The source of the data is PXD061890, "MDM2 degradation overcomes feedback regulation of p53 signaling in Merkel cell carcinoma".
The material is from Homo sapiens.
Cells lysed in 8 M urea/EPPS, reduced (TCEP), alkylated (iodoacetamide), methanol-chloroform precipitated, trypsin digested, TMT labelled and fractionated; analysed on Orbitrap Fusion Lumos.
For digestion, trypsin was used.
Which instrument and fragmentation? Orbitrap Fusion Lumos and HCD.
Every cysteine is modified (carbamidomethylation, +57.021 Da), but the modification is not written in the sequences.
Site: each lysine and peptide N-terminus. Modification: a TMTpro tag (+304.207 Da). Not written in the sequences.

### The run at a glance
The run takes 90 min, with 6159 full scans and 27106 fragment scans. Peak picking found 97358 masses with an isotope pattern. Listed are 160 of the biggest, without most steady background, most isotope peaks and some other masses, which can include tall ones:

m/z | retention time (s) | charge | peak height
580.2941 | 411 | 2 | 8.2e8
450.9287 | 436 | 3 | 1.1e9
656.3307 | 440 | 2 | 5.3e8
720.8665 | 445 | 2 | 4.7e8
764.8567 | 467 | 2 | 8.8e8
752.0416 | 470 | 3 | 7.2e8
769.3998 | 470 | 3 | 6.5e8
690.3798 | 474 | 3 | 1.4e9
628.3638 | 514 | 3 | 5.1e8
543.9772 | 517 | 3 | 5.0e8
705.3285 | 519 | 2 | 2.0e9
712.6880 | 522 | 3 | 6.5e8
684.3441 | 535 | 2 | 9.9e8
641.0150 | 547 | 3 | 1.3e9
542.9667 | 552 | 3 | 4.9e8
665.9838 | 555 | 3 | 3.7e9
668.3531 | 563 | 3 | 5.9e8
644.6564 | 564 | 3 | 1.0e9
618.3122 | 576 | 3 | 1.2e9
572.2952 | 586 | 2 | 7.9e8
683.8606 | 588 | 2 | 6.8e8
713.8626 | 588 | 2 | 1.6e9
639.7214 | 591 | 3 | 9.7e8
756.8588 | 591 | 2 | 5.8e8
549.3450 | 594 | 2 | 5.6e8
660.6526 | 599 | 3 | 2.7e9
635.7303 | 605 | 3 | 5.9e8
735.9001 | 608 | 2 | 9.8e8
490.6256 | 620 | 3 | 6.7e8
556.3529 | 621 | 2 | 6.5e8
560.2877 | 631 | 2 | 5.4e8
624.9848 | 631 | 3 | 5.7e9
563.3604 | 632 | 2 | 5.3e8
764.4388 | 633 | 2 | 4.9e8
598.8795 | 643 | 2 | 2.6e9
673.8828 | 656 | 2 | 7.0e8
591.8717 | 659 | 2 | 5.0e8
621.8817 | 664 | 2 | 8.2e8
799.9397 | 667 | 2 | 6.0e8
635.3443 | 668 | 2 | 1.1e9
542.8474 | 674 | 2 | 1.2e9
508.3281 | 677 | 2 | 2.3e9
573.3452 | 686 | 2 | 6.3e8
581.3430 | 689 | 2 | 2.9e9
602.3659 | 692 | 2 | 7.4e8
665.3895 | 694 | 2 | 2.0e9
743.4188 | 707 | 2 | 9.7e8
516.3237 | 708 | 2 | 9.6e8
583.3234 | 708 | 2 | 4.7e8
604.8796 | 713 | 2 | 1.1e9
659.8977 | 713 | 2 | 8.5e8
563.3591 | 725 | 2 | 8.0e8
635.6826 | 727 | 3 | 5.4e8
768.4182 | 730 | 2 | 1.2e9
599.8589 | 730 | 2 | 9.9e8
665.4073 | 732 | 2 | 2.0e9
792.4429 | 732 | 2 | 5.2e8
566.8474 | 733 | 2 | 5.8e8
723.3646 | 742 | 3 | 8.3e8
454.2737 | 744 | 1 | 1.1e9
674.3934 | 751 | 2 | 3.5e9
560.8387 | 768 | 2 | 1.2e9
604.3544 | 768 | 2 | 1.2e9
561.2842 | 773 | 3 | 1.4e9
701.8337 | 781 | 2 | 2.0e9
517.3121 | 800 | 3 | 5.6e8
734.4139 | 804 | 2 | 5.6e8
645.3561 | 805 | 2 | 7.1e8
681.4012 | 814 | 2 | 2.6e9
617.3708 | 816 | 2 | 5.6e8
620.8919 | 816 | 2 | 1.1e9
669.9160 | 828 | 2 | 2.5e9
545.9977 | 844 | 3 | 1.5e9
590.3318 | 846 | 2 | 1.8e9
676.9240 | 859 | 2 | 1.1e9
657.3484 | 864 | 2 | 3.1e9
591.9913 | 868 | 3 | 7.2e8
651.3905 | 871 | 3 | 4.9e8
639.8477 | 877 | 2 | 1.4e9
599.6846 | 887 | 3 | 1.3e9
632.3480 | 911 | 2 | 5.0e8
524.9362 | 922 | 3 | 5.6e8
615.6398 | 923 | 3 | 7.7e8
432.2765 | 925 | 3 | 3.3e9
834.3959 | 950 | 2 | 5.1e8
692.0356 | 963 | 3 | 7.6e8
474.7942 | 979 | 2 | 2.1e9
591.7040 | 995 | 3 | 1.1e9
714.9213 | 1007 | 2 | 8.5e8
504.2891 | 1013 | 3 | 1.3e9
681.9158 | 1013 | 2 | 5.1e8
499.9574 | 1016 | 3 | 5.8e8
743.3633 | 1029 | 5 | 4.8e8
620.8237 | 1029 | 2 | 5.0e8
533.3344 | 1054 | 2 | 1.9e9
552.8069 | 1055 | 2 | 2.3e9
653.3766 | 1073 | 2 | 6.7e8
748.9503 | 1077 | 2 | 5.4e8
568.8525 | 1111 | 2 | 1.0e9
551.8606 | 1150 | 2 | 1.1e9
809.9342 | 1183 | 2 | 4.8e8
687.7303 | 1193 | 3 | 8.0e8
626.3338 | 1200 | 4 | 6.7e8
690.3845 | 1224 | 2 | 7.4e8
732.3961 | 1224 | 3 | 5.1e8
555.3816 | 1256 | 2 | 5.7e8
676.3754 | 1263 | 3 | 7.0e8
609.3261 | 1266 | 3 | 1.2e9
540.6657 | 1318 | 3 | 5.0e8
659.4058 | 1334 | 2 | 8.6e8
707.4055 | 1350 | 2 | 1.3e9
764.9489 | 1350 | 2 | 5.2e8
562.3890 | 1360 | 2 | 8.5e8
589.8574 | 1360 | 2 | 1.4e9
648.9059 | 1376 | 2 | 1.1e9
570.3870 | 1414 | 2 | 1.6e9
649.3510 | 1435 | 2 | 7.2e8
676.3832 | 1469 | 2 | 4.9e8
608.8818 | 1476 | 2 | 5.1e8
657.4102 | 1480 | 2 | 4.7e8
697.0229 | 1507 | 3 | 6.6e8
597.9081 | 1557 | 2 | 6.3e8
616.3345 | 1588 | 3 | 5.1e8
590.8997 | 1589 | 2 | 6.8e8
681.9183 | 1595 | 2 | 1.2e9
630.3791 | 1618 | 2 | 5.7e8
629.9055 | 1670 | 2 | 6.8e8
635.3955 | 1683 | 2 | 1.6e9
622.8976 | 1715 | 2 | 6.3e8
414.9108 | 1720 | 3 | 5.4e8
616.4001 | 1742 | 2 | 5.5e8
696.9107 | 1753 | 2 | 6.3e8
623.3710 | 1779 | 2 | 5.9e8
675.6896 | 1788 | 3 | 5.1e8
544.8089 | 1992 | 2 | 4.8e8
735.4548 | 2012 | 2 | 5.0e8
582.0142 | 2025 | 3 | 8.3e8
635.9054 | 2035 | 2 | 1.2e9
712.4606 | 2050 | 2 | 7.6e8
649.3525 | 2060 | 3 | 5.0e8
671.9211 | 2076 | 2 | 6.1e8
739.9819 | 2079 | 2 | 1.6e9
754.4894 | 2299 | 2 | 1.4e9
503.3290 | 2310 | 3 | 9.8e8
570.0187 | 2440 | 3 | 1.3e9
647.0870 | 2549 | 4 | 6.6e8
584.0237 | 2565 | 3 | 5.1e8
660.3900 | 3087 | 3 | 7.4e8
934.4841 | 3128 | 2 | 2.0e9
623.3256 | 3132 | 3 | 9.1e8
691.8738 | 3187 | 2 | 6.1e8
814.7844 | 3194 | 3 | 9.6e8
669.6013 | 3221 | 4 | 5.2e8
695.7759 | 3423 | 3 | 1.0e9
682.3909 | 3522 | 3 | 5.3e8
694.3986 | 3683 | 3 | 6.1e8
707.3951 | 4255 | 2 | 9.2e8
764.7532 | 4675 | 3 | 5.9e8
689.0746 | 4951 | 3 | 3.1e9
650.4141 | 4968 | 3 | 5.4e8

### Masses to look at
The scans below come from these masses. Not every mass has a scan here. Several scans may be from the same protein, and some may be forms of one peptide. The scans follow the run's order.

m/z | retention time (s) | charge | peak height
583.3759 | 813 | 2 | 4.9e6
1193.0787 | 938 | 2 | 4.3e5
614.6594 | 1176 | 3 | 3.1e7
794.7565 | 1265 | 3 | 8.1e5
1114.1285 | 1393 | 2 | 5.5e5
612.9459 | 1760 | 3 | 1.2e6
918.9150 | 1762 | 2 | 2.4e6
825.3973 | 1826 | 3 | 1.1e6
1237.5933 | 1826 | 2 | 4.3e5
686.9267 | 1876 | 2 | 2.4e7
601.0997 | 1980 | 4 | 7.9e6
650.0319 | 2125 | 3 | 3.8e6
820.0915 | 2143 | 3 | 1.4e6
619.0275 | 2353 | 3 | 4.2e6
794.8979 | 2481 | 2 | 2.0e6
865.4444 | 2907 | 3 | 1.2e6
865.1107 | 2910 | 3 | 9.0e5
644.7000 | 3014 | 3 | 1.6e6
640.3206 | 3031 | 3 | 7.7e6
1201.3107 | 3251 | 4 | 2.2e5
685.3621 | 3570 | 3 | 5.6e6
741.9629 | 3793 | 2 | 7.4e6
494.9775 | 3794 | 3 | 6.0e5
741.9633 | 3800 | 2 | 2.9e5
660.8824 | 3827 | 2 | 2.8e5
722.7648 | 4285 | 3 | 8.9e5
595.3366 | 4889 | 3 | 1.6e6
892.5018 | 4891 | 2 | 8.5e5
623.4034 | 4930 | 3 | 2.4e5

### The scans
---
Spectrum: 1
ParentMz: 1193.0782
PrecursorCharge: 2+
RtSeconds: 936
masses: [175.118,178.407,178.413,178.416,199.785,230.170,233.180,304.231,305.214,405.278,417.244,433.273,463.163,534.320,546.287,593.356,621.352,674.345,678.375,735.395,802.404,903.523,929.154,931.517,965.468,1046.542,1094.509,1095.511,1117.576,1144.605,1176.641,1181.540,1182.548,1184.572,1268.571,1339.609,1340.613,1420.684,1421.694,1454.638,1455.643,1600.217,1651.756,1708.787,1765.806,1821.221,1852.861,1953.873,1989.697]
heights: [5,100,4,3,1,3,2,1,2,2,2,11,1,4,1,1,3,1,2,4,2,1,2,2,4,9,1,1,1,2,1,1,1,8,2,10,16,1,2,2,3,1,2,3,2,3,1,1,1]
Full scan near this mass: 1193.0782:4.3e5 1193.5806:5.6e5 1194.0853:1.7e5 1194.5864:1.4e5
Sequences that fit:
#1 QTSGGPVDASSEYQQELER: confident
Protein: ATP synthase peripheral stalk subunit F6, mitochondrial (ATP5PF, P18859)
Annotation: 175.118 -> y1; 305.214 -> intact tag; 405.278 -> a1; 417.244 -> y3; 433.273 -> b1; 534.320 -> b2; 546.287 -> y4; 593.356 -> a3; 621.352 -> b3; 674.345 -> y5; 678.375 -> b4; 735.395 -> b5; 802.404 -> y6; 903.523 -> a7; 931.517 -> b7; 965.468 -> y7; 1046.542 -> b8; 1094.509 -> y8; 1095.511 -> y8 13C; 1117.576 -> b9; 1181.540 -> y9; 1182.548 -> y9 13C; 1184.572 -> precursor-NH3^2; 1268.571 -> y10; 1339.609 -> y11; 1340.613 -> y11 13C; 1420.684 -> b12; 1421.694 -> b12 13C; 1454.638 -> y12; 1455.643 -> y12 13C

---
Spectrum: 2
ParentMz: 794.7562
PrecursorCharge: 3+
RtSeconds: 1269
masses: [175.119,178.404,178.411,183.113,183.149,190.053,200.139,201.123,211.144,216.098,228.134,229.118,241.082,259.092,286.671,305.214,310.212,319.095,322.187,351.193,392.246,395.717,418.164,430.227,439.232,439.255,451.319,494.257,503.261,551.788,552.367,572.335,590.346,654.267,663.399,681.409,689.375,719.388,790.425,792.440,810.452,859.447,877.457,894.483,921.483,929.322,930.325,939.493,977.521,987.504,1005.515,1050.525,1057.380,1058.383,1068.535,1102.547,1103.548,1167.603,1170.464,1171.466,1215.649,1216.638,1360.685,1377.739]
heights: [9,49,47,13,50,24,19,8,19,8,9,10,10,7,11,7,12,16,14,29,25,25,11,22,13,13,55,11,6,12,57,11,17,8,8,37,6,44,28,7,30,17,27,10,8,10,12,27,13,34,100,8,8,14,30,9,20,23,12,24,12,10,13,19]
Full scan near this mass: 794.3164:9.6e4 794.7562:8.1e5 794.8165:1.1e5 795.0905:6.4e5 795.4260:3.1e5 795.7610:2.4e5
Sequences that fit:
#1 SPTEASQPIVEEEETK: confident
Protein: Probable ATP-dependent RNA helicase DDX47 (DDX47, Q9H0S4)
Annotation: 183.149 -> internal PI-CO; 201.123 -> internal VE-CO; 211.144 -> internal PI; 216.098 -> internal SQ; 229.118 -> internal VE; 241.082 -> internal EE-H2O; 259.092 -> internal EE; 305.214 -> intact tag; 310.212 -> internal PIV; 392.246 -> b1; 439.255 -> internal PIVE; 451.319 -> y1; 552.367 -> y2; 572.335 -> b3-H2O; 590.346 -> b3; 663.399 -> y3-H2O; 681.409 -> y3; 689.375 -> y9^2; 719.388 -> b4; 790.425 -> b5; 792.440 -> y4-H2O; 810.452 -> y4; 859.447 -> b6-H2O; 877.457 -> b6; 921.483 -> y5-H2O; 939.493 -> y5; 977.521 -> a7; 987.504 -> b7-H2O; 1005.515 -> b7; 1050.525 -> y6-H2O; 1068.535 -> y6; 1167.603 -> y7; 1215.649 -> b9; 1377.739 -> y9

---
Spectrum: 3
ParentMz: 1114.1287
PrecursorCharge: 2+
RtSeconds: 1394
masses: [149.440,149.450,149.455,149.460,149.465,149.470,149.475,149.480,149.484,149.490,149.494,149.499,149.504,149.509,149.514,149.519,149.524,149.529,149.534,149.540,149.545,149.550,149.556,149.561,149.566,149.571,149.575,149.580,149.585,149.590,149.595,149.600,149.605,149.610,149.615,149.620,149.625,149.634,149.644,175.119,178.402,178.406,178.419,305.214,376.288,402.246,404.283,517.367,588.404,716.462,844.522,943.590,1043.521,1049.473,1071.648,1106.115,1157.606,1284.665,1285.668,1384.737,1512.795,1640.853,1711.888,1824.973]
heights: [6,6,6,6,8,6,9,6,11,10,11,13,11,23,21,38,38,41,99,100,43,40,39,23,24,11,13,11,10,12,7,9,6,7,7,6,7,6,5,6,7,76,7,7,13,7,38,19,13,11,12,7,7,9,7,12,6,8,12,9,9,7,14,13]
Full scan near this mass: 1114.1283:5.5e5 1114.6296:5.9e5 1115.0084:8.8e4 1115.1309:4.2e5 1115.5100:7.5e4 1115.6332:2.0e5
Sequences that fit:
#1 VIAQQVQLQQQQEQVR: probable
Protein: Transcription factor AP-4 (TFAP4, Q01664)
Annotation: 175.119 -> y1; 305.214 -> intact tag; 376.288 -> a1; 402.246 -> y3; 404.283 -> b1; 517.367 -> b2; 588.404 -> b3; 716.462 -> b4; 844.522 -> b5; 943.590 -> b6; 1043.521 -> y8; 1071.648 -> b7; 1284.665 -> y10; 1285.668 -> y10 13C

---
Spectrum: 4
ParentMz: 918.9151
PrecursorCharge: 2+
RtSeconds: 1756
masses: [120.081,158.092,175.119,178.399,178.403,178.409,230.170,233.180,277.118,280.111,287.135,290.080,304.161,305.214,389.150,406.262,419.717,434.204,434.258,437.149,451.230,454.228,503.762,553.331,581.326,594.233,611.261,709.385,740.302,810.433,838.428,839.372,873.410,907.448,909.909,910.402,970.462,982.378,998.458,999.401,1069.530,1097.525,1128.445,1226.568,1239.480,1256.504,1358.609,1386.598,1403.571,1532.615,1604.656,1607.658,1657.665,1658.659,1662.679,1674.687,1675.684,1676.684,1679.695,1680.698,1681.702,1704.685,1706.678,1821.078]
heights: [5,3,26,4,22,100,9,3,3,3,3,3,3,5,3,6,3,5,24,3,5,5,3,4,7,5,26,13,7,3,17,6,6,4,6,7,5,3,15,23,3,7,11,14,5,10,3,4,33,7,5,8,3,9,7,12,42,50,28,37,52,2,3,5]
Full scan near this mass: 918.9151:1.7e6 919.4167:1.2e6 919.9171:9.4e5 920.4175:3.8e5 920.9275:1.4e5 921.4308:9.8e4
Sequences that fit:
#1 EFQECVECFER: confident
Protein: Tetratricopeptide repeat protein 27 (TTC27, Q6P3X3)
Annotation: 120.081 -> immonium F; 158.092 -> y1-NH3; 175.119 -> y1; 277.118 -> internal FE; 287.135 -> y2-NH3; 290.080 -> internal EC; 304.161 -> y2; 305.214 -> intact tag; 389.150 -> internal ECV; 406.262 -> a1; 434.204 -> y3-NH3; 434.258 -> b1; 437.149 -> internal ECF; 451.230 -> y3; 553.331 -> a2; 581.326 -> b2; 594.233 -> y4-NH3; 611.261 -> y4; 709.385 -> b3; 740.302 -> y5; 810.433 -> a4; 838.428 -> b4; 839.372 -> y6; 909.909 -> precursor-H2O^2; 910.402 -> precursor-NH3^2; 970.462 -> a5; 982.378 -> y7-NH3; 998.458 -> b5; 999.401 -> y7; 1069.530 -> a6; 1097.525 -> b6; 1128.445 -> y8; 1226.568 -> b7; 1239.480 -> y9-NH3; 1256.504 -> y9; 1358.609 -> a8; 1386.598 -> b8; 1403.571 -> y10

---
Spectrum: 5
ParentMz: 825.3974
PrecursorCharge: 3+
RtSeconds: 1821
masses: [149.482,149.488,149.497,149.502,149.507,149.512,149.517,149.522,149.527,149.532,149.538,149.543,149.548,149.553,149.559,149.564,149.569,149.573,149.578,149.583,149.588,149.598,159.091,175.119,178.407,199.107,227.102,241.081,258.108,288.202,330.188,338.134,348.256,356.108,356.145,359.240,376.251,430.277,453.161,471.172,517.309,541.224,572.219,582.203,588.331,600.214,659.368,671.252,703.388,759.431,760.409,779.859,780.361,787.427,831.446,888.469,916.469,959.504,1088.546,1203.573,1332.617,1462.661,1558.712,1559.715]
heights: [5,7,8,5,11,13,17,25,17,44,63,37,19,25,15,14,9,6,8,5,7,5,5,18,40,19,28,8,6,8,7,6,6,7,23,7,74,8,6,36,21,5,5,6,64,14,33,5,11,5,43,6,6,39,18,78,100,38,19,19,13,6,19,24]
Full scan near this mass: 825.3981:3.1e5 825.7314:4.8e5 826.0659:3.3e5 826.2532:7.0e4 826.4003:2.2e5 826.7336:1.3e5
Sequences that fit:
#1 APDAQEPEEDEAGAGWSAALR: confident
Protein: PiggyBac transposable element-derived protein 5 (PGBD5, Q8N414)
Annotation: 159.091 -> immonium W; 175.119 -> y1; 199.107 -> internal EP-CO; 227.102 -> internal EP; 258.108 -> internal QE; 288.202 -> y2; 338.134 -> internal EPE-H2O; 348.256 -> a1; 356.145 -> internal EPE; 359.240 -> y3; 376.251 -> b1; 430.277 -> y4; 471.172 -> internal PEED; 517.309 -> y5; 541.224 -> internal PDAQE; 588.331 -> b3; 600.214 -> internal PEEDE; 659.368 -> b4; 671.252 -> internal PEEDEA; 703.388 -> y6; 759.431 -> a5; 760.409 -> y7; 779.859 -> y15^2; 780.361 -> y15^2 13C; 787.427 -> b5; 831.446 -> y8; 888.469 -> y9; 916.469 -> b6; 959.504 -> y10; 1088.546 -> y11; 1203.573 -> y12; 1332.617 -> y13; 1558.712 -> y15; 1559.715 -> y15 13C

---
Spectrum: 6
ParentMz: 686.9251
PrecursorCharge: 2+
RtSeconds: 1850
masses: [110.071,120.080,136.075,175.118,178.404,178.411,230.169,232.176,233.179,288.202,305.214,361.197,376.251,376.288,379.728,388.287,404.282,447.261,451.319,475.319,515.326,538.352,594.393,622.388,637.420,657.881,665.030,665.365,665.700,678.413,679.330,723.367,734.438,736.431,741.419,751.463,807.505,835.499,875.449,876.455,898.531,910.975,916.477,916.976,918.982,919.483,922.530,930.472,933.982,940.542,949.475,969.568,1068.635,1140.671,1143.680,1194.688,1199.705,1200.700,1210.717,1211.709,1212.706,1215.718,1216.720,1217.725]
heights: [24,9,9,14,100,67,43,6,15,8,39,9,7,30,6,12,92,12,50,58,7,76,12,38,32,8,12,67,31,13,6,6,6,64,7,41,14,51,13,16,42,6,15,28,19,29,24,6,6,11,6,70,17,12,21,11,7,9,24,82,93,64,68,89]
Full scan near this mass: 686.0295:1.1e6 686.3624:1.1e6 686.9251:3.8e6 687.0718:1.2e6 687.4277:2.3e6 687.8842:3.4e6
Sequences that fit:
#1 VAFNVSK: confident
Protein: Chromatin assembly factor 1 subunit B (CHAF1B, Q13112)
Annotation: 120.080 -> immonium F; 305.214 -> intact tag; 376.288 -> a1; 404.282 -> b1; 451.319 -> y1; 475.319 -> b2; 538.352 -> y2; 594.393 -> a3; 622.388 -> b3; 637.420 -> y3; 678.413 -> precursor-NH3^2; 734.438 -> y4-NH3; 736.431 -> b4; 751.463 -> y4; 807.505 -> a5; 835.499 -> b5; 898.531 -> y5; 922.530 -> b6; 969.568 -> y6

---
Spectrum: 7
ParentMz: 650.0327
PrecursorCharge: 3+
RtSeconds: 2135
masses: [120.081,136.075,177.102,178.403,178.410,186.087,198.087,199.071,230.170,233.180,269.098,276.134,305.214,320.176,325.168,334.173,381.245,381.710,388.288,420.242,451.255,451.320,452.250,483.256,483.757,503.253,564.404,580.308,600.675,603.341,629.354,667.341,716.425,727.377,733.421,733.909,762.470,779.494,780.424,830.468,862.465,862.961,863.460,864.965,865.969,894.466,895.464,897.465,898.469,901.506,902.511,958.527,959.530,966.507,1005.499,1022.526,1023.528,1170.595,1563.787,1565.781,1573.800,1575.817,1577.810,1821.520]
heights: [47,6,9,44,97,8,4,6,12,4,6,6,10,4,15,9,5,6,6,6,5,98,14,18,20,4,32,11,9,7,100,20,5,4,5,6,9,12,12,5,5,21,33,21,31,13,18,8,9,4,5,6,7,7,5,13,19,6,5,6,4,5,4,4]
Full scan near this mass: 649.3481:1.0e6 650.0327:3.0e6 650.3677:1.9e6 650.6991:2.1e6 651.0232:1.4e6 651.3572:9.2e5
Sequences that fit:
#1 M[Oxidation]QSINAGFQSLK: confident
Protein: Transcription factor AP-4 (TFAP4, Q01664)
Annotation: 120.081 -> immonium F; 276.134 -> internal AGF; 305.214 -> intact tag; 381.245 -> y4-H2O^2; 451.320 -> y1; 452.250 -> b1; 564.404 -> y2; 580.308 -> b2; 603.341 -> b3-CH4SO; 667.341 -> b3; 716.425 -> b4-CH4SO; 762.470 -> y4-NH3; 779.494 -> y4; 780.424 -> b4; 830.468 -> b5-CH4SO; 894.466 -> b5; 901.506 -> b6-CH4SO; 958.527 -> b7-CH4SO; 959.530 -> b7-CH4SO 13C; 1005.499 -> b7-NH3; 1022.526 -> b7

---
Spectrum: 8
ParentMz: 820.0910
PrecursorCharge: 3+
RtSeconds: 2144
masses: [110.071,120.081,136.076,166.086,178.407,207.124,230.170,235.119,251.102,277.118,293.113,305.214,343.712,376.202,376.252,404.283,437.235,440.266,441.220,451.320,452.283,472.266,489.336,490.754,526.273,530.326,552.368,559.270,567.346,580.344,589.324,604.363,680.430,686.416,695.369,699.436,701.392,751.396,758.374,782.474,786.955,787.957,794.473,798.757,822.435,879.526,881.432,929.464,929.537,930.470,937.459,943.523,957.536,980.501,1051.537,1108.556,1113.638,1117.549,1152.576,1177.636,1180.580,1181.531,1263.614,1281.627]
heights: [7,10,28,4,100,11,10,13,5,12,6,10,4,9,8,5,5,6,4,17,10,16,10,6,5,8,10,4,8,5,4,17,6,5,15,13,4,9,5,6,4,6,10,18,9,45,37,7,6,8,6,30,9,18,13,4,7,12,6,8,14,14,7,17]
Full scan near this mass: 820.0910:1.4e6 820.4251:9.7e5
Sequences that fit:
#1 FQDADVAETPHPM[Oxidation]FTK: confident
Protein: Protein fantom (RPGRIP1L, Q68CZ1)
Annotation: 110.071 -> immonium H; 120.081 -> immonium F; 305.214 -> intact tag; 440.266 -> y5-CH4SO^2; 451.320 -> y1; 452.283 -> b1; 472.266 -> y5^2; 552.368 -> y2; 580.344 -> b2; 589.324 -> y7^2; 695.369 -> b3; 699.436 -> y3; 758.374 -> b11^2; 782.474 -> y4-CH4SO; 798.757 -> precursor-CH4SO^3; 879.526 -> y5-CH4SO; 881.432 -> b5; 943.523 -> y5; 980.501 -> b6; 1051.537 -> b7; 1113.638 -> y7-CH4SO; 1177.636 -> y7; 1180.580 -> b8; 1263.614 -> b9-H2O; 1281.627 -> b9

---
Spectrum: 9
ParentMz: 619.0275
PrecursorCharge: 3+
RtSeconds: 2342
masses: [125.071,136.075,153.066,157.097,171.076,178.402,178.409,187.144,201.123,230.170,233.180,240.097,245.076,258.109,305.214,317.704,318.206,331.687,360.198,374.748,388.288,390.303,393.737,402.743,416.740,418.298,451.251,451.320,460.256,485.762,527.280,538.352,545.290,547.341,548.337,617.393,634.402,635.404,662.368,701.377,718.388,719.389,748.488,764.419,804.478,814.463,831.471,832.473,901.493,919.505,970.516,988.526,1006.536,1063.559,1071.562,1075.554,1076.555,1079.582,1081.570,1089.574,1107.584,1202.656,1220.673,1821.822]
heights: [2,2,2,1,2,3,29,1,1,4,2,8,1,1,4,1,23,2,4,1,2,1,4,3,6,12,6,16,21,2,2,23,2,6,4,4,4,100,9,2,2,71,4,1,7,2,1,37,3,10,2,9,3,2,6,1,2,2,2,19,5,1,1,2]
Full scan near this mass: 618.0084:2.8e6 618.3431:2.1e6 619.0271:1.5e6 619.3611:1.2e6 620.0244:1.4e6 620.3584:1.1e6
Sequences that fit:
#1 IEDGISSTLPSK: confident
Protein: Leucine zipper protein 1 (LUZP1, Q86V48)
Annotation: 201.123 -> internal IS; 245.076 -> internal ED; 305.214 -> intact tag; 318.206 -> y3^2; 374.748 -> y4^2; 390.303 -> a1; 418.298 -> b1; 451.320 -> y1; 538.352 -> y2; 547.341 -> b2; 617.393 -> y3-H2O; 635.404 -> y3; 662.368 -> b3; 701.377 -> b4-H2O; 719.389 -> b4; 748.488 -> y4; 804.478 -> a5; 814.463 -> b5-H2O; 832.473 -> b5; 901.493 -> b6-H2O; 919.505 -> b6; 988.526 -> b7-H2O; 1006.536 -> b7; 1089.574 -> b8-H2O; 1107.584 -> b8; 1202.656 -> b9-H2O; 1220.673 -> b9

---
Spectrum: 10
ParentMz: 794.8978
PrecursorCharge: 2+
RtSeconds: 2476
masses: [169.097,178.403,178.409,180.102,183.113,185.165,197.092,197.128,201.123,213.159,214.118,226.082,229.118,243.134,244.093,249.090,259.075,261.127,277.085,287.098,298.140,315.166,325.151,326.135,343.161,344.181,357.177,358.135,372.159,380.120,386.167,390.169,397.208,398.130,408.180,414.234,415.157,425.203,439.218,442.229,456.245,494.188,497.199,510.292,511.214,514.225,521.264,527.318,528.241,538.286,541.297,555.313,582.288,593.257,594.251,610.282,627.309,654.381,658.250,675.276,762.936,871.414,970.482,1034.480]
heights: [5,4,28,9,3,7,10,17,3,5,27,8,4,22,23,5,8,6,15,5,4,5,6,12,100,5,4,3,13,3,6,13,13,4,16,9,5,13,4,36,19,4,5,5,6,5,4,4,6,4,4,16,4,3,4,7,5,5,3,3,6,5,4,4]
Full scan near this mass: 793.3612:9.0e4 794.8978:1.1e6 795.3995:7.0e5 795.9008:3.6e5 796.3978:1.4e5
Sequences that fit: unknown

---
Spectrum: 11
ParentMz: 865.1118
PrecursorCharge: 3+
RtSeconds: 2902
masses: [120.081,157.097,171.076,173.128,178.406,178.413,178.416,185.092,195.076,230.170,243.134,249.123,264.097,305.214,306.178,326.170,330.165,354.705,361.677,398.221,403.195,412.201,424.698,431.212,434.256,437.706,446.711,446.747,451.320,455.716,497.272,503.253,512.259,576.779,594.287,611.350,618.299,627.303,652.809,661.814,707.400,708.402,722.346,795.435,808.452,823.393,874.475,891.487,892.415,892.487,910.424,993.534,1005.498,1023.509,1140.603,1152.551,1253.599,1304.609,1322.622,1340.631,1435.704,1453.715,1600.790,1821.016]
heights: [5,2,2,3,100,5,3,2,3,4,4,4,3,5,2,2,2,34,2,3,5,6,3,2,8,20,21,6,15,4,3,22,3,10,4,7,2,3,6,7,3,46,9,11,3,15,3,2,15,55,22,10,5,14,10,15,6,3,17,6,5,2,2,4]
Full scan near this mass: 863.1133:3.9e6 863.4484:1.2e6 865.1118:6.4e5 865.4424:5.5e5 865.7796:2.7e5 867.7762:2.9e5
Sequences that fit:
#1 ECQTSLETSIFTPSPCK: confident
Protein: Hamartin (TSC1, Q92574)
Annotation: 120.081 -> immonium F; 157.097 -> internal PS-CO; 185.092 -> internal PS; 243.134 -> internal LE; 249.123 -> internal FT; 305.214 -> intact tag; 306.178 -> y2^2; 330.165 -> internal SLE; 354.705 -> y3^2; 398.221 -> y4^2; 431.212 -> internal TSLE; 434.256 -> b1; 446.747 -> y5^2; 451.320 -> y1; 497.272 -> y6^2; 594.287 -> b2; 611.350 -> y2; 708.402 -> y3; 722.346 -> b3; 795.435 -> y4; 823.393 -> b4; 874.475 -> y5-H2O; 892.415 -> b5-H2O; 892.487 -> y5; 910.424 -> b5; 993.534 -> y6; 1005.498 -> b6-H2O; 1023.509 -> b6; 1140.603 -> y7; 1152.551 -> b7; 1253.599 -> b8; 1322.622 -> b9-H2O; 1340.631 -> b9; 1435.704 -> b10-H2O; 1453.715 -> b10; 1600.790 -> b11

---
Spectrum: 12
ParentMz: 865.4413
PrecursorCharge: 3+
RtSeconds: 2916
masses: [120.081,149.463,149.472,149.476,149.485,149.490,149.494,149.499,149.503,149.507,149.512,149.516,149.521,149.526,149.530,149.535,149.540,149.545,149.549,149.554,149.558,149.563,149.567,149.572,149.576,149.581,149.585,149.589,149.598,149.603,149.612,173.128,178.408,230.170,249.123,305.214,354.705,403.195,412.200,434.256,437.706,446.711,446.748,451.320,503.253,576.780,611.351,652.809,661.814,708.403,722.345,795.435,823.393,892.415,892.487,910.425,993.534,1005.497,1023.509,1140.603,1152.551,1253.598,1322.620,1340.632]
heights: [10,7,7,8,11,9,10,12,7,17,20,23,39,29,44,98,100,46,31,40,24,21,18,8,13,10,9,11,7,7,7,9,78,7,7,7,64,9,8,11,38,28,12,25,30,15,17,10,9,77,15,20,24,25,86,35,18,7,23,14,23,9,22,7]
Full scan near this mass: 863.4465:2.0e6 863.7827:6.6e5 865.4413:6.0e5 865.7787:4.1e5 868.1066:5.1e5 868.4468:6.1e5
Sequences that fit:
#1 ECQTSLETSIFTPSPCK at M+1: confident
Protein: Hamartin (TSC1, Q92574)
Annotation: 120.081 -> immonium F; 305.214 -> intact tag; 354.705 -> y3^2; 434.256 -> b1; 446.748 -> y5^2; 451.320 -> y1; 611.351 -> y2; 708.403 -> y3; 722.345 -> b3; 795.435 -> y4; 823.393 -> b4; 892.415 -> b5-H2O; 892.487 -> y5; 910.425 -> b5; 993.534 -> y6; 1005.497 -> b6-H2O; 1023.509 -> b6; 1140.603 -> y7; 1152.551 -> b7; 1253.598 -> b8; 1322.620 -> b9-H2O; 1340.632 -> b9

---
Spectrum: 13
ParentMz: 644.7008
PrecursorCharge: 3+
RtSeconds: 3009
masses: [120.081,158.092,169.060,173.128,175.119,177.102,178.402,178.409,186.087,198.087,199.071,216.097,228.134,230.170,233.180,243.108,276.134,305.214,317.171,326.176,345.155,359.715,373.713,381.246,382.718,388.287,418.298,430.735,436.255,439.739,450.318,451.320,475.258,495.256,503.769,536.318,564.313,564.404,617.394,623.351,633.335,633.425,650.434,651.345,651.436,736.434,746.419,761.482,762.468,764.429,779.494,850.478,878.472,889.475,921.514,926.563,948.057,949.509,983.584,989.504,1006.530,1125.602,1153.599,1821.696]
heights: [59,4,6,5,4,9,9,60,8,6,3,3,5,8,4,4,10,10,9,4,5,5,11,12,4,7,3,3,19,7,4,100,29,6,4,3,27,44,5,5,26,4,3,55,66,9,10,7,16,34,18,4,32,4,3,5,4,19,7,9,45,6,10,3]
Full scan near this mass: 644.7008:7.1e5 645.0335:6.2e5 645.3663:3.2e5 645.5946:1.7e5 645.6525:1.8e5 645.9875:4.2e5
Against scan 7, the neutral mass is about 16.00 Da lighter. Recurring here: scan 7's y1, y2 and y4. Moved by the same mass: scan 7's b1 to 436.255, b2 to 564.313, b3 to 651.345, b4 to 764.429, b5 to 878.472.
Sequences that fit:
#1 MQSINAGFQSLK: confident
Protein: Transcription factor AP-4 (TFAP4, Q01664)
Annotation: 120.081 -> immonium F; 158.092 -> internal NA-CO; 186.087 -> internal NA; 198.087 -> internal QS-H2O; 216.097 -> internal QS; 228.134 -> internal IN; 243.108 -> internal NAG; 276.134 -> internal FQ; 305.214 -> intact tag; 381.246 -> y4-H2O^2; 436.255 -> b1; 451.320 -> y1; 536.318 -> a2; 564.313 -> b2; 564.404 -> y2; 623.351 -> a3; 633.335 -> b3-H2O; 633.425 -> y3-H2O; 651.345 -> b3; 651.436 -> y3; 736.434 -> a4; 746.419 -> b4-H2O; 761.482 -> y4-H2O; 762.468 -> y4-NH3; 764.429 -> b4; 779.494 -> y4; 850.478 -> a5; 878.472 -> b5; 921.514 -> a6; 926.563 -> y5; 949.509 -> b6; 983.584 -> y6; 989.504 -> b7-NH3; 1006.530 -> b7; 1125.602 -> a8; 1153.599 -> b8

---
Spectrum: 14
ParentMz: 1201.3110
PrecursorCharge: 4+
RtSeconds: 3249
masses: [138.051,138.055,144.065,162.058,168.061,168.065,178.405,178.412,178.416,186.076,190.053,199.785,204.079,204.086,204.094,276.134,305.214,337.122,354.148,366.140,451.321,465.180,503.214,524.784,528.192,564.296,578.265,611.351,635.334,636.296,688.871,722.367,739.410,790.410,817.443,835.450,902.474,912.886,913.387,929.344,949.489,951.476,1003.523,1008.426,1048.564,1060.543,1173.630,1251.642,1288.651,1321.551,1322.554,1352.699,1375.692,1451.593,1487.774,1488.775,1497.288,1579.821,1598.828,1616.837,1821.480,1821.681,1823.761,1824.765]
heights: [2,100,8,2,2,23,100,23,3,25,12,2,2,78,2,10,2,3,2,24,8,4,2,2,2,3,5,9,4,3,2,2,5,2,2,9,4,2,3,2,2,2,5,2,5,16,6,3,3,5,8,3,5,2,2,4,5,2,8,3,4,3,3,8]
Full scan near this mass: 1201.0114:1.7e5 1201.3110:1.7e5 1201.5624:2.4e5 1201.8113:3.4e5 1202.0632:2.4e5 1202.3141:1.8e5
Sequences that fit: unidentified

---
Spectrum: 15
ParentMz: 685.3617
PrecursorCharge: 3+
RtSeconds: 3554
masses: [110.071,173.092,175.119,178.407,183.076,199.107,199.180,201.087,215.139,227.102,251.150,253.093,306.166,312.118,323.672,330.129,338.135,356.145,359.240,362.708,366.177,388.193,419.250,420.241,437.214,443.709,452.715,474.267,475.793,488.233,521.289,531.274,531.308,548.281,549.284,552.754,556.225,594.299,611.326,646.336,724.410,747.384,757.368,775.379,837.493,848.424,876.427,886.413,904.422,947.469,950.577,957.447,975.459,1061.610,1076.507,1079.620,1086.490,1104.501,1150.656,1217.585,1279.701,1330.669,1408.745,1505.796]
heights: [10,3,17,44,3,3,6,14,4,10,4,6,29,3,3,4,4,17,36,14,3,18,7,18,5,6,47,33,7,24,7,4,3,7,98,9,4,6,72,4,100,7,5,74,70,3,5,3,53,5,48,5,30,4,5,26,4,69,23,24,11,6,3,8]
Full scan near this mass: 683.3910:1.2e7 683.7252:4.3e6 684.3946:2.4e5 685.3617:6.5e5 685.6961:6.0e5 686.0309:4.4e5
Sequences that fit:
#1 DEPEEAELILHDALR: confident
Protein: Tetratricopeptide repeat protein 19, mitochondrial (TTC19, Q6DKK2)
Annotation: 110.071 -> immonium H; 173.092 -> internal EA-CO; 175.119 -> y1; 183.076 -> internal EA-H2O; 199.107 -> internal EP-CO; 201.087 -> internal EA; 227.102 -> internal EP; 251.150 -> internal LH; 253.093 -> internal HD; 306.166 -> y5^2; 312.118 -> internal EEA-H2O; 330.129 -> internal EEA; 338.135 -> internal EPE-H2O; 356.145 -> internal EPE; 359.240 -> y3; 362.708 -> y6^2; 366.177 -> internal LHD; 419.250 -> y7^2; 420.241 -> b1; 437.214 -> internal LHDA; 474.267 -> y4; 475.793 -> y8^2; 521.289 -> a2; 531.274 -> b2-H2O; 531.308 -> y9-H2O^2; 549.284 -> b2; 556.225 -> internal PEEAE; 594.299 -> y5-NH3; 611.326 -> y5; 646.336 -> b3; 724.410 -> y6; 747.384 -> a4; 757.368 -> b4-H2O; 775.379 -> b4; 837.493 -> y7; 848.424 -> b12^2; 876.427 -> a5; 886.413 -> b5-H2O; 904.422 -> b5; 947.469 -> a6; 950.577 -> y8; 957.447 -> b6-H2O; 975.459 -> b6; 1061.610 -> y9-H2O; 1076.507 -> a7; 1079.620 -> y9; 1086.490 -> b7-H2O; 1104.501 -> b7; 1150.656 -> y10; 1217.585 -> b8; 1279.701 -> y11; 1330.669 -> b9; 1408.745 -> y12; 1505.796 -> y13

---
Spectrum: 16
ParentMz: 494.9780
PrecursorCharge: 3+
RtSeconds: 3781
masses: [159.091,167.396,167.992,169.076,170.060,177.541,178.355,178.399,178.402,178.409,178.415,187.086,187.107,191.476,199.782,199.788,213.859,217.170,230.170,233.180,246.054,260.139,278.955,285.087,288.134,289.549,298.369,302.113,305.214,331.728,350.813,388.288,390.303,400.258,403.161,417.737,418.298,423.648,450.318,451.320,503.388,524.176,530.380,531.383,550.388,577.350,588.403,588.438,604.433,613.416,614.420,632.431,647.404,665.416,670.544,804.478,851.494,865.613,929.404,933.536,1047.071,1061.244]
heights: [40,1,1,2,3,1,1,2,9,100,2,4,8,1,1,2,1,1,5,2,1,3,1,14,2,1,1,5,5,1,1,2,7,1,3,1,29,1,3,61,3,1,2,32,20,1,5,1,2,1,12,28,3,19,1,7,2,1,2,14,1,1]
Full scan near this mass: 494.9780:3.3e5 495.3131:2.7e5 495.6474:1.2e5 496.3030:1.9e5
Sequences that fit:
#1 LLTWDVK: confident
Protein: Haloacid dehalogenase-like hydrolase domain-containing protein 3 (HDHD3, Q9BSH5)
Annotation: 159.091 -> immonium W; 260.139 -> internal TW-CO; 288.134 -> internal TW; 302.113 -> internal WD; 305.214 -> intact tag; 390.303 -> a1; 403.161 -> internal TWD; 417.737 -> y4-NH3^2; 418.298 -> b1; 451.320 -> y1; 503.388 -> a2; 531.383 -> b2; 550.388 -> y2; 604.433 -> a3; 614.420 -> b3-H2O; 632.431 -> b3; 647.404 -> y3-H2O; 665.416 -> y3; 851.494 -> y4; 933.536 -> b5

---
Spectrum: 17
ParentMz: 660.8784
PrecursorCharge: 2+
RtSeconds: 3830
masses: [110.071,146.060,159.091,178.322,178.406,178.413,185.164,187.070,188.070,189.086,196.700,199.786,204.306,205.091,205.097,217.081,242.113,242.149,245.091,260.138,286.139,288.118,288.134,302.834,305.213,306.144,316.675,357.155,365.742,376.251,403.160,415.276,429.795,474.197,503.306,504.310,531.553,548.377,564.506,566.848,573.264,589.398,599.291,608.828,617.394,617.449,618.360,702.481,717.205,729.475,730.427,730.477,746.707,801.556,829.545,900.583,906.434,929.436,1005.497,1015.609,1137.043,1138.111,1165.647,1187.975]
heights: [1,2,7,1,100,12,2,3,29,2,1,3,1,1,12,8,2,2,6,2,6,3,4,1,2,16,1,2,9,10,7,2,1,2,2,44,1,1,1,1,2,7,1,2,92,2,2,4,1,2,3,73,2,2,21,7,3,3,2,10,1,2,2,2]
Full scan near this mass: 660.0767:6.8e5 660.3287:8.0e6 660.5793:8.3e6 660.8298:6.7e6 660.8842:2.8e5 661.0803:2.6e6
Sequences that fit:
#1 AQILVADTW: confident
Protein: Queuosine 5'-phosphate N-glycosylase/hydrolase (QNG1, Q5T6V5)
Annotation: 159.091 -> immonium W; 187.070 -> internal AD; 189.086 -> internal DT-CO; 205.097 -> y1; 217.081 -> internal DT; 242.149 -> internal QI; 286.139 -> internal VAD; 288.118 -> internal ADT; 288.134 -> y2-H2O; 305.213 -> intact tag; 306.144 -> y2; 376.251 -> b1; 403.160 -> y3-H2O; 474.197 -> y4-H2O; 504.310 -> b2; 573.264 -> y5-H2O; 589.398 -> a3; 617.394 -> b3; 702.481 -> a4; 730.477 -> b4; 801.556 -> a5; 829.545 -> b5; 900.583 -> b6; 1015.609 -> b7

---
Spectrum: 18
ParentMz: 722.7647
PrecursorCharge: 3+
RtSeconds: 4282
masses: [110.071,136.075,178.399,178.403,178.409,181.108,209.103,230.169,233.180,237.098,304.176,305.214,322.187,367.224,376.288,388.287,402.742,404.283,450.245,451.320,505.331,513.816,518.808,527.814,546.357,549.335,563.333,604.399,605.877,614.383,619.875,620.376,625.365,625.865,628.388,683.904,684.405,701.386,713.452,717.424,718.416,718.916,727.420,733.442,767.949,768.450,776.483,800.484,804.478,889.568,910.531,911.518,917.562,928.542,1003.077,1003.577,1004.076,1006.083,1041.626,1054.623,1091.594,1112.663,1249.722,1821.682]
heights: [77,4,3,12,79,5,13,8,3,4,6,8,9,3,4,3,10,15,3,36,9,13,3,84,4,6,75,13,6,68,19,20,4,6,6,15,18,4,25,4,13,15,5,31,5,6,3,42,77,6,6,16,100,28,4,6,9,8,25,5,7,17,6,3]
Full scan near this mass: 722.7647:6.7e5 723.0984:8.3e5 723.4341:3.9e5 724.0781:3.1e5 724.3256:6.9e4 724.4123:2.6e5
Sequences that fit:
#1 VTVEALHALQSVYK: confident
Protein: Protein fantom (RPGRIP1L, Q68CZ1)
Annotation: 110.071 -> immonium H; 136.075 -> immonium Y; 181.108 -> internal HA-CO; 209.103 -> internal HA; 305.214 -> intact tag; 322.187 -> internal ALH; 376.288 -> a1; 404.283 -> b1; 450.245 -> internal HALQ; 451.320 -> y1; 505.331 -> b2; 518.808 -> b7-H2O^2; 527.814 -> b7^2; 563.333 -> b8^2; 604.399 -> b3; 614.383 -> y2; 619.875 -> b9^2; 620.376 -> b9^2 13C; 625.365 -> y8^2; 683.904 -> b10^2; 684.405 -> b10^2 13C; 713.452 -> y3; 717.424 -> y10^2; 718.416 -> b11-H2O^2; 718.916 -> b11-H2O^2 13C; 727.420 -> b11^2; 733.442 -> b4; 767.949 -> b12-H2O^2; 768.450 -> b12-H2O^2 13C; 776.483 -> a5; 800.484 -> y4; 804.478 -> b5; 889.568 -> a6; 910.531 -> y5-H2O; 911.518 -> y5-NH3; 917.562 -> b6; 928.542 -> y5; 1041.626 -> y6; 1054.623 -> b7; 1112.663 -> y7; 1249.722 -> y8

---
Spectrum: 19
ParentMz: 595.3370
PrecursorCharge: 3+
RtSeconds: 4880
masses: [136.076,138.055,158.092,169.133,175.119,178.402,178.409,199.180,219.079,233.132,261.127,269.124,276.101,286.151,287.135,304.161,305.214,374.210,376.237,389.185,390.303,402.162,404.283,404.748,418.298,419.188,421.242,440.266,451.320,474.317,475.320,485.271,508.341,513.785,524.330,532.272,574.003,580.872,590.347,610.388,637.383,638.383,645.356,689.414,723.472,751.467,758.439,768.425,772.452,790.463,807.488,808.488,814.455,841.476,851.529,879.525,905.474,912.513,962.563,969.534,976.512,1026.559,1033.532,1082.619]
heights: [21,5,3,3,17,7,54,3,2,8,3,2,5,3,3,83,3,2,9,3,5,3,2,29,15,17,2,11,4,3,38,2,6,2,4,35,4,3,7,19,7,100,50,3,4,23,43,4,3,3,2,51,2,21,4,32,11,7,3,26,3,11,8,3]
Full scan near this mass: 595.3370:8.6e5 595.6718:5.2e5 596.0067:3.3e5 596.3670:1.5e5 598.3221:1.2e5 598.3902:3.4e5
Sequences that fit:
#1 IGYLGAM[Oxidation]LLLDER: confident
Protein: AP-1 complex subunit gamma-1 (AP1G1, O43747)
Annotation: 136.076 -> immonium Y; 158.092 -> y1-NH3; 175.119 -> y1; 219.079 -> internal AM[Oxidation]; 233.132 -> internal M[Oxidation]L-CO; 261.127 -> internal M[Oxidation]L; 276.101 -> internal GAM[Oxidation]; 286.151 -> y2-H2O; 287.135 -> y2-NH3; 304.161 -> y2; 305.214 -> intact tag; 374.210 -> internal M[Oxidation]LL; 389.185 -> internal LGAM[Oxidation]; 390.303 -> a1; 402.162 -> y3-NH3; 418.298 -> b1; 419.188 -> y3; 475.320 -> b2; 532.272 -> y4; 574.003 -> precursor-CH4SO^3; 610.388 -> a3; 638.383 -> b3; 645.356 -> y5; 723.472 -> a4; 751.467 -> b4; 758.439 -> y6; 808.488 -> b5; 841.476 -> y7-CH4SO; 851.529 -> a6; 879.525 -> b6; 905.474 -> y7; 912.513 -> y8-CH4SO; 962.563 -> b7-CH4SO; 969.534 -> y9-CH4SO; 976.512 -> y8; 1026.559 -> b7; 1033.532 -> y9; 1082.619 -> y10-CH4SO

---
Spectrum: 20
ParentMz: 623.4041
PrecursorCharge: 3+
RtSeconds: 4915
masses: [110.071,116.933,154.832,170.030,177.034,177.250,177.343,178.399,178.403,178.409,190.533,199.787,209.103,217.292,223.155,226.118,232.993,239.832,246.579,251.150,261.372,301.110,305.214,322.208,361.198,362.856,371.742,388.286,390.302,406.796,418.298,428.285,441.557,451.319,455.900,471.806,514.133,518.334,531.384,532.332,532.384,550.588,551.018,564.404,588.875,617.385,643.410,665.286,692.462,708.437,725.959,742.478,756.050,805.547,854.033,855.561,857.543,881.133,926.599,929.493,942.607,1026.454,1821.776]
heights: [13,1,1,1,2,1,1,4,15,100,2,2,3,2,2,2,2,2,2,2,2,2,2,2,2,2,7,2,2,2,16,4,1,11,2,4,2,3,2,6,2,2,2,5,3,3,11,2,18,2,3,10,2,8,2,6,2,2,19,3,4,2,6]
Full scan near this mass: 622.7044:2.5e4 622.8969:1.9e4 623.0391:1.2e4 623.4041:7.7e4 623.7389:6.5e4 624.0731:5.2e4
Sequences that fit:
#1 LPQVLAHLGALK: confident
Protein: Queuosine 5'-phosphate N-glycosylase/hydrolase (QNG1, Q5T6V5)
Annotation: 110.071 -> immonium H; 209.103 -> internal AH; 223.155 -> internal HL-CO; 226.118 -> internal PQ; 251.150 -> internal HL; 305.214 -> intact tag; 390.302 -> a1; 418.298 -> b1; 451.319 -> y1; 471.806 -> y6^2; 532.332 -> b7^2; 564.404 -> y2; 588.875 -> b8^2; 617.385 -> b9^2; 643.410 -> b3; 692.462 -> y4; 725.959 -> y11^2; 742.478 -> b4; 805.547 -> y5; 855.561 -> b5; 926.599 -> b6; 942.607 -> y6

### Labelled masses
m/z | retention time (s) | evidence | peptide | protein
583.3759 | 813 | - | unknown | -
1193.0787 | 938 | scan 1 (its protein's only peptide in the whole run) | QTSGGPVDASSEYQQELER | ATP5PF (rests on one peptide)
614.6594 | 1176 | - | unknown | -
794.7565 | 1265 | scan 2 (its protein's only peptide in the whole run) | SPTEASQPIVEEEETK | DDX47 (rests on one peptide)
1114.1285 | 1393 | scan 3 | VIAQQVQLQQQQEQVR | TFAP4
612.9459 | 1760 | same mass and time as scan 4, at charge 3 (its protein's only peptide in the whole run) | EFQECVECFER | TTC27 (rests on one peptide)
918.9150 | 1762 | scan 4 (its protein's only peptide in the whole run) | EFQECVECFER | TTC27 (rests on one peptide)
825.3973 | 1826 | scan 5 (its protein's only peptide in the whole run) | APDAQEPEEDEAGAGWSAALR | PGBD5 (rests on one peptide)
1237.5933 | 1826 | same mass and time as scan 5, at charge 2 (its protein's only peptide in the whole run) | APDAQEPEEDEAGAGWSAALR | PGBD5 (rests on one peptide)
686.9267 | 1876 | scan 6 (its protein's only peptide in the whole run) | VAFNVSK | CHAF1B (rests on one peptide)
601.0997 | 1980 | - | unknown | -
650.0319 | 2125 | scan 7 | M[Oxidation]QSINAGFQSLK | TFAP4
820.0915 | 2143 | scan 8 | FQDADVAETPHPM[Oxidation]FTK | RPGRIP1L
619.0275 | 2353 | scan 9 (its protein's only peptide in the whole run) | IEDGISSTLPSK | LUZP1 (rests on one peptide)
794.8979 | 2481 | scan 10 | unknown | -
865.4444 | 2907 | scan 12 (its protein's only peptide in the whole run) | ECQTSLETSIFTPSPCK at M+1 | TSC1 (rests on one peptide)
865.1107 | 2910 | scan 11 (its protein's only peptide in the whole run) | ECQTSLETSIFTPSPCK | TSC1 (rests on one peptide)
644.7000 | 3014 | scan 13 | MQSINAGFQSLK | TFAP4
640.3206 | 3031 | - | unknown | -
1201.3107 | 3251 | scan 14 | unknown | -
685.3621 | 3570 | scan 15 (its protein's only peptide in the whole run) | DEPEEAELILHDALR | TTC19 (rests on one peptide)
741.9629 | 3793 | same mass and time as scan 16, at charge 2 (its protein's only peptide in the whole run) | LLTWDVK | HDHD3 (rests on one peptide)
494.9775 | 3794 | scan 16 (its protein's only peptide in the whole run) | LLTWDVK | HDHD3 (rests on one peptide)
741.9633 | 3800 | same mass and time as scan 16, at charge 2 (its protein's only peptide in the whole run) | LLTWDVK | HDHD3 (rests on one peptide)
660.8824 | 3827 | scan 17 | AQILVADTW | QNG1
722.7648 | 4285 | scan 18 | VTVEALHALQSVYK | RPGRIP1L
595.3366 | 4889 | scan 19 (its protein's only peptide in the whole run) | IGYLGAM[Oxidation]LLLDER | AP1G1 (rests on one peptide)
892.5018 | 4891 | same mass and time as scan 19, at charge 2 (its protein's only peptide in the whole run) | IGYLGAM[Oxidation]LLLDER | AP1G1 (rests on one peptide)
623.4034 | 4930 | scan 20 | LPQVLAHLGALK | QNG1

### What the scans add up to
- Scans 3, 7 and 13: 2 peptides of Transcription factor AP-4 (TFAP4, Q01664). These scans cover residues 61-72 and 190-205 of its 338 residues.
- Scans 8 and 18: 2 peptides of Protein fantom (RPGRIP1L, Q68CZ1). These scans cover residues 180-195 and 1294-1307 of its 1315 residues.
- Scans 17 and 20: 2 peptides of Queuosine 5'-phosphate N-glycosylase/hydrolase (QNG1, Q5T6V5). These scans cover residues 209-217 and 242-253 of its 341 residues.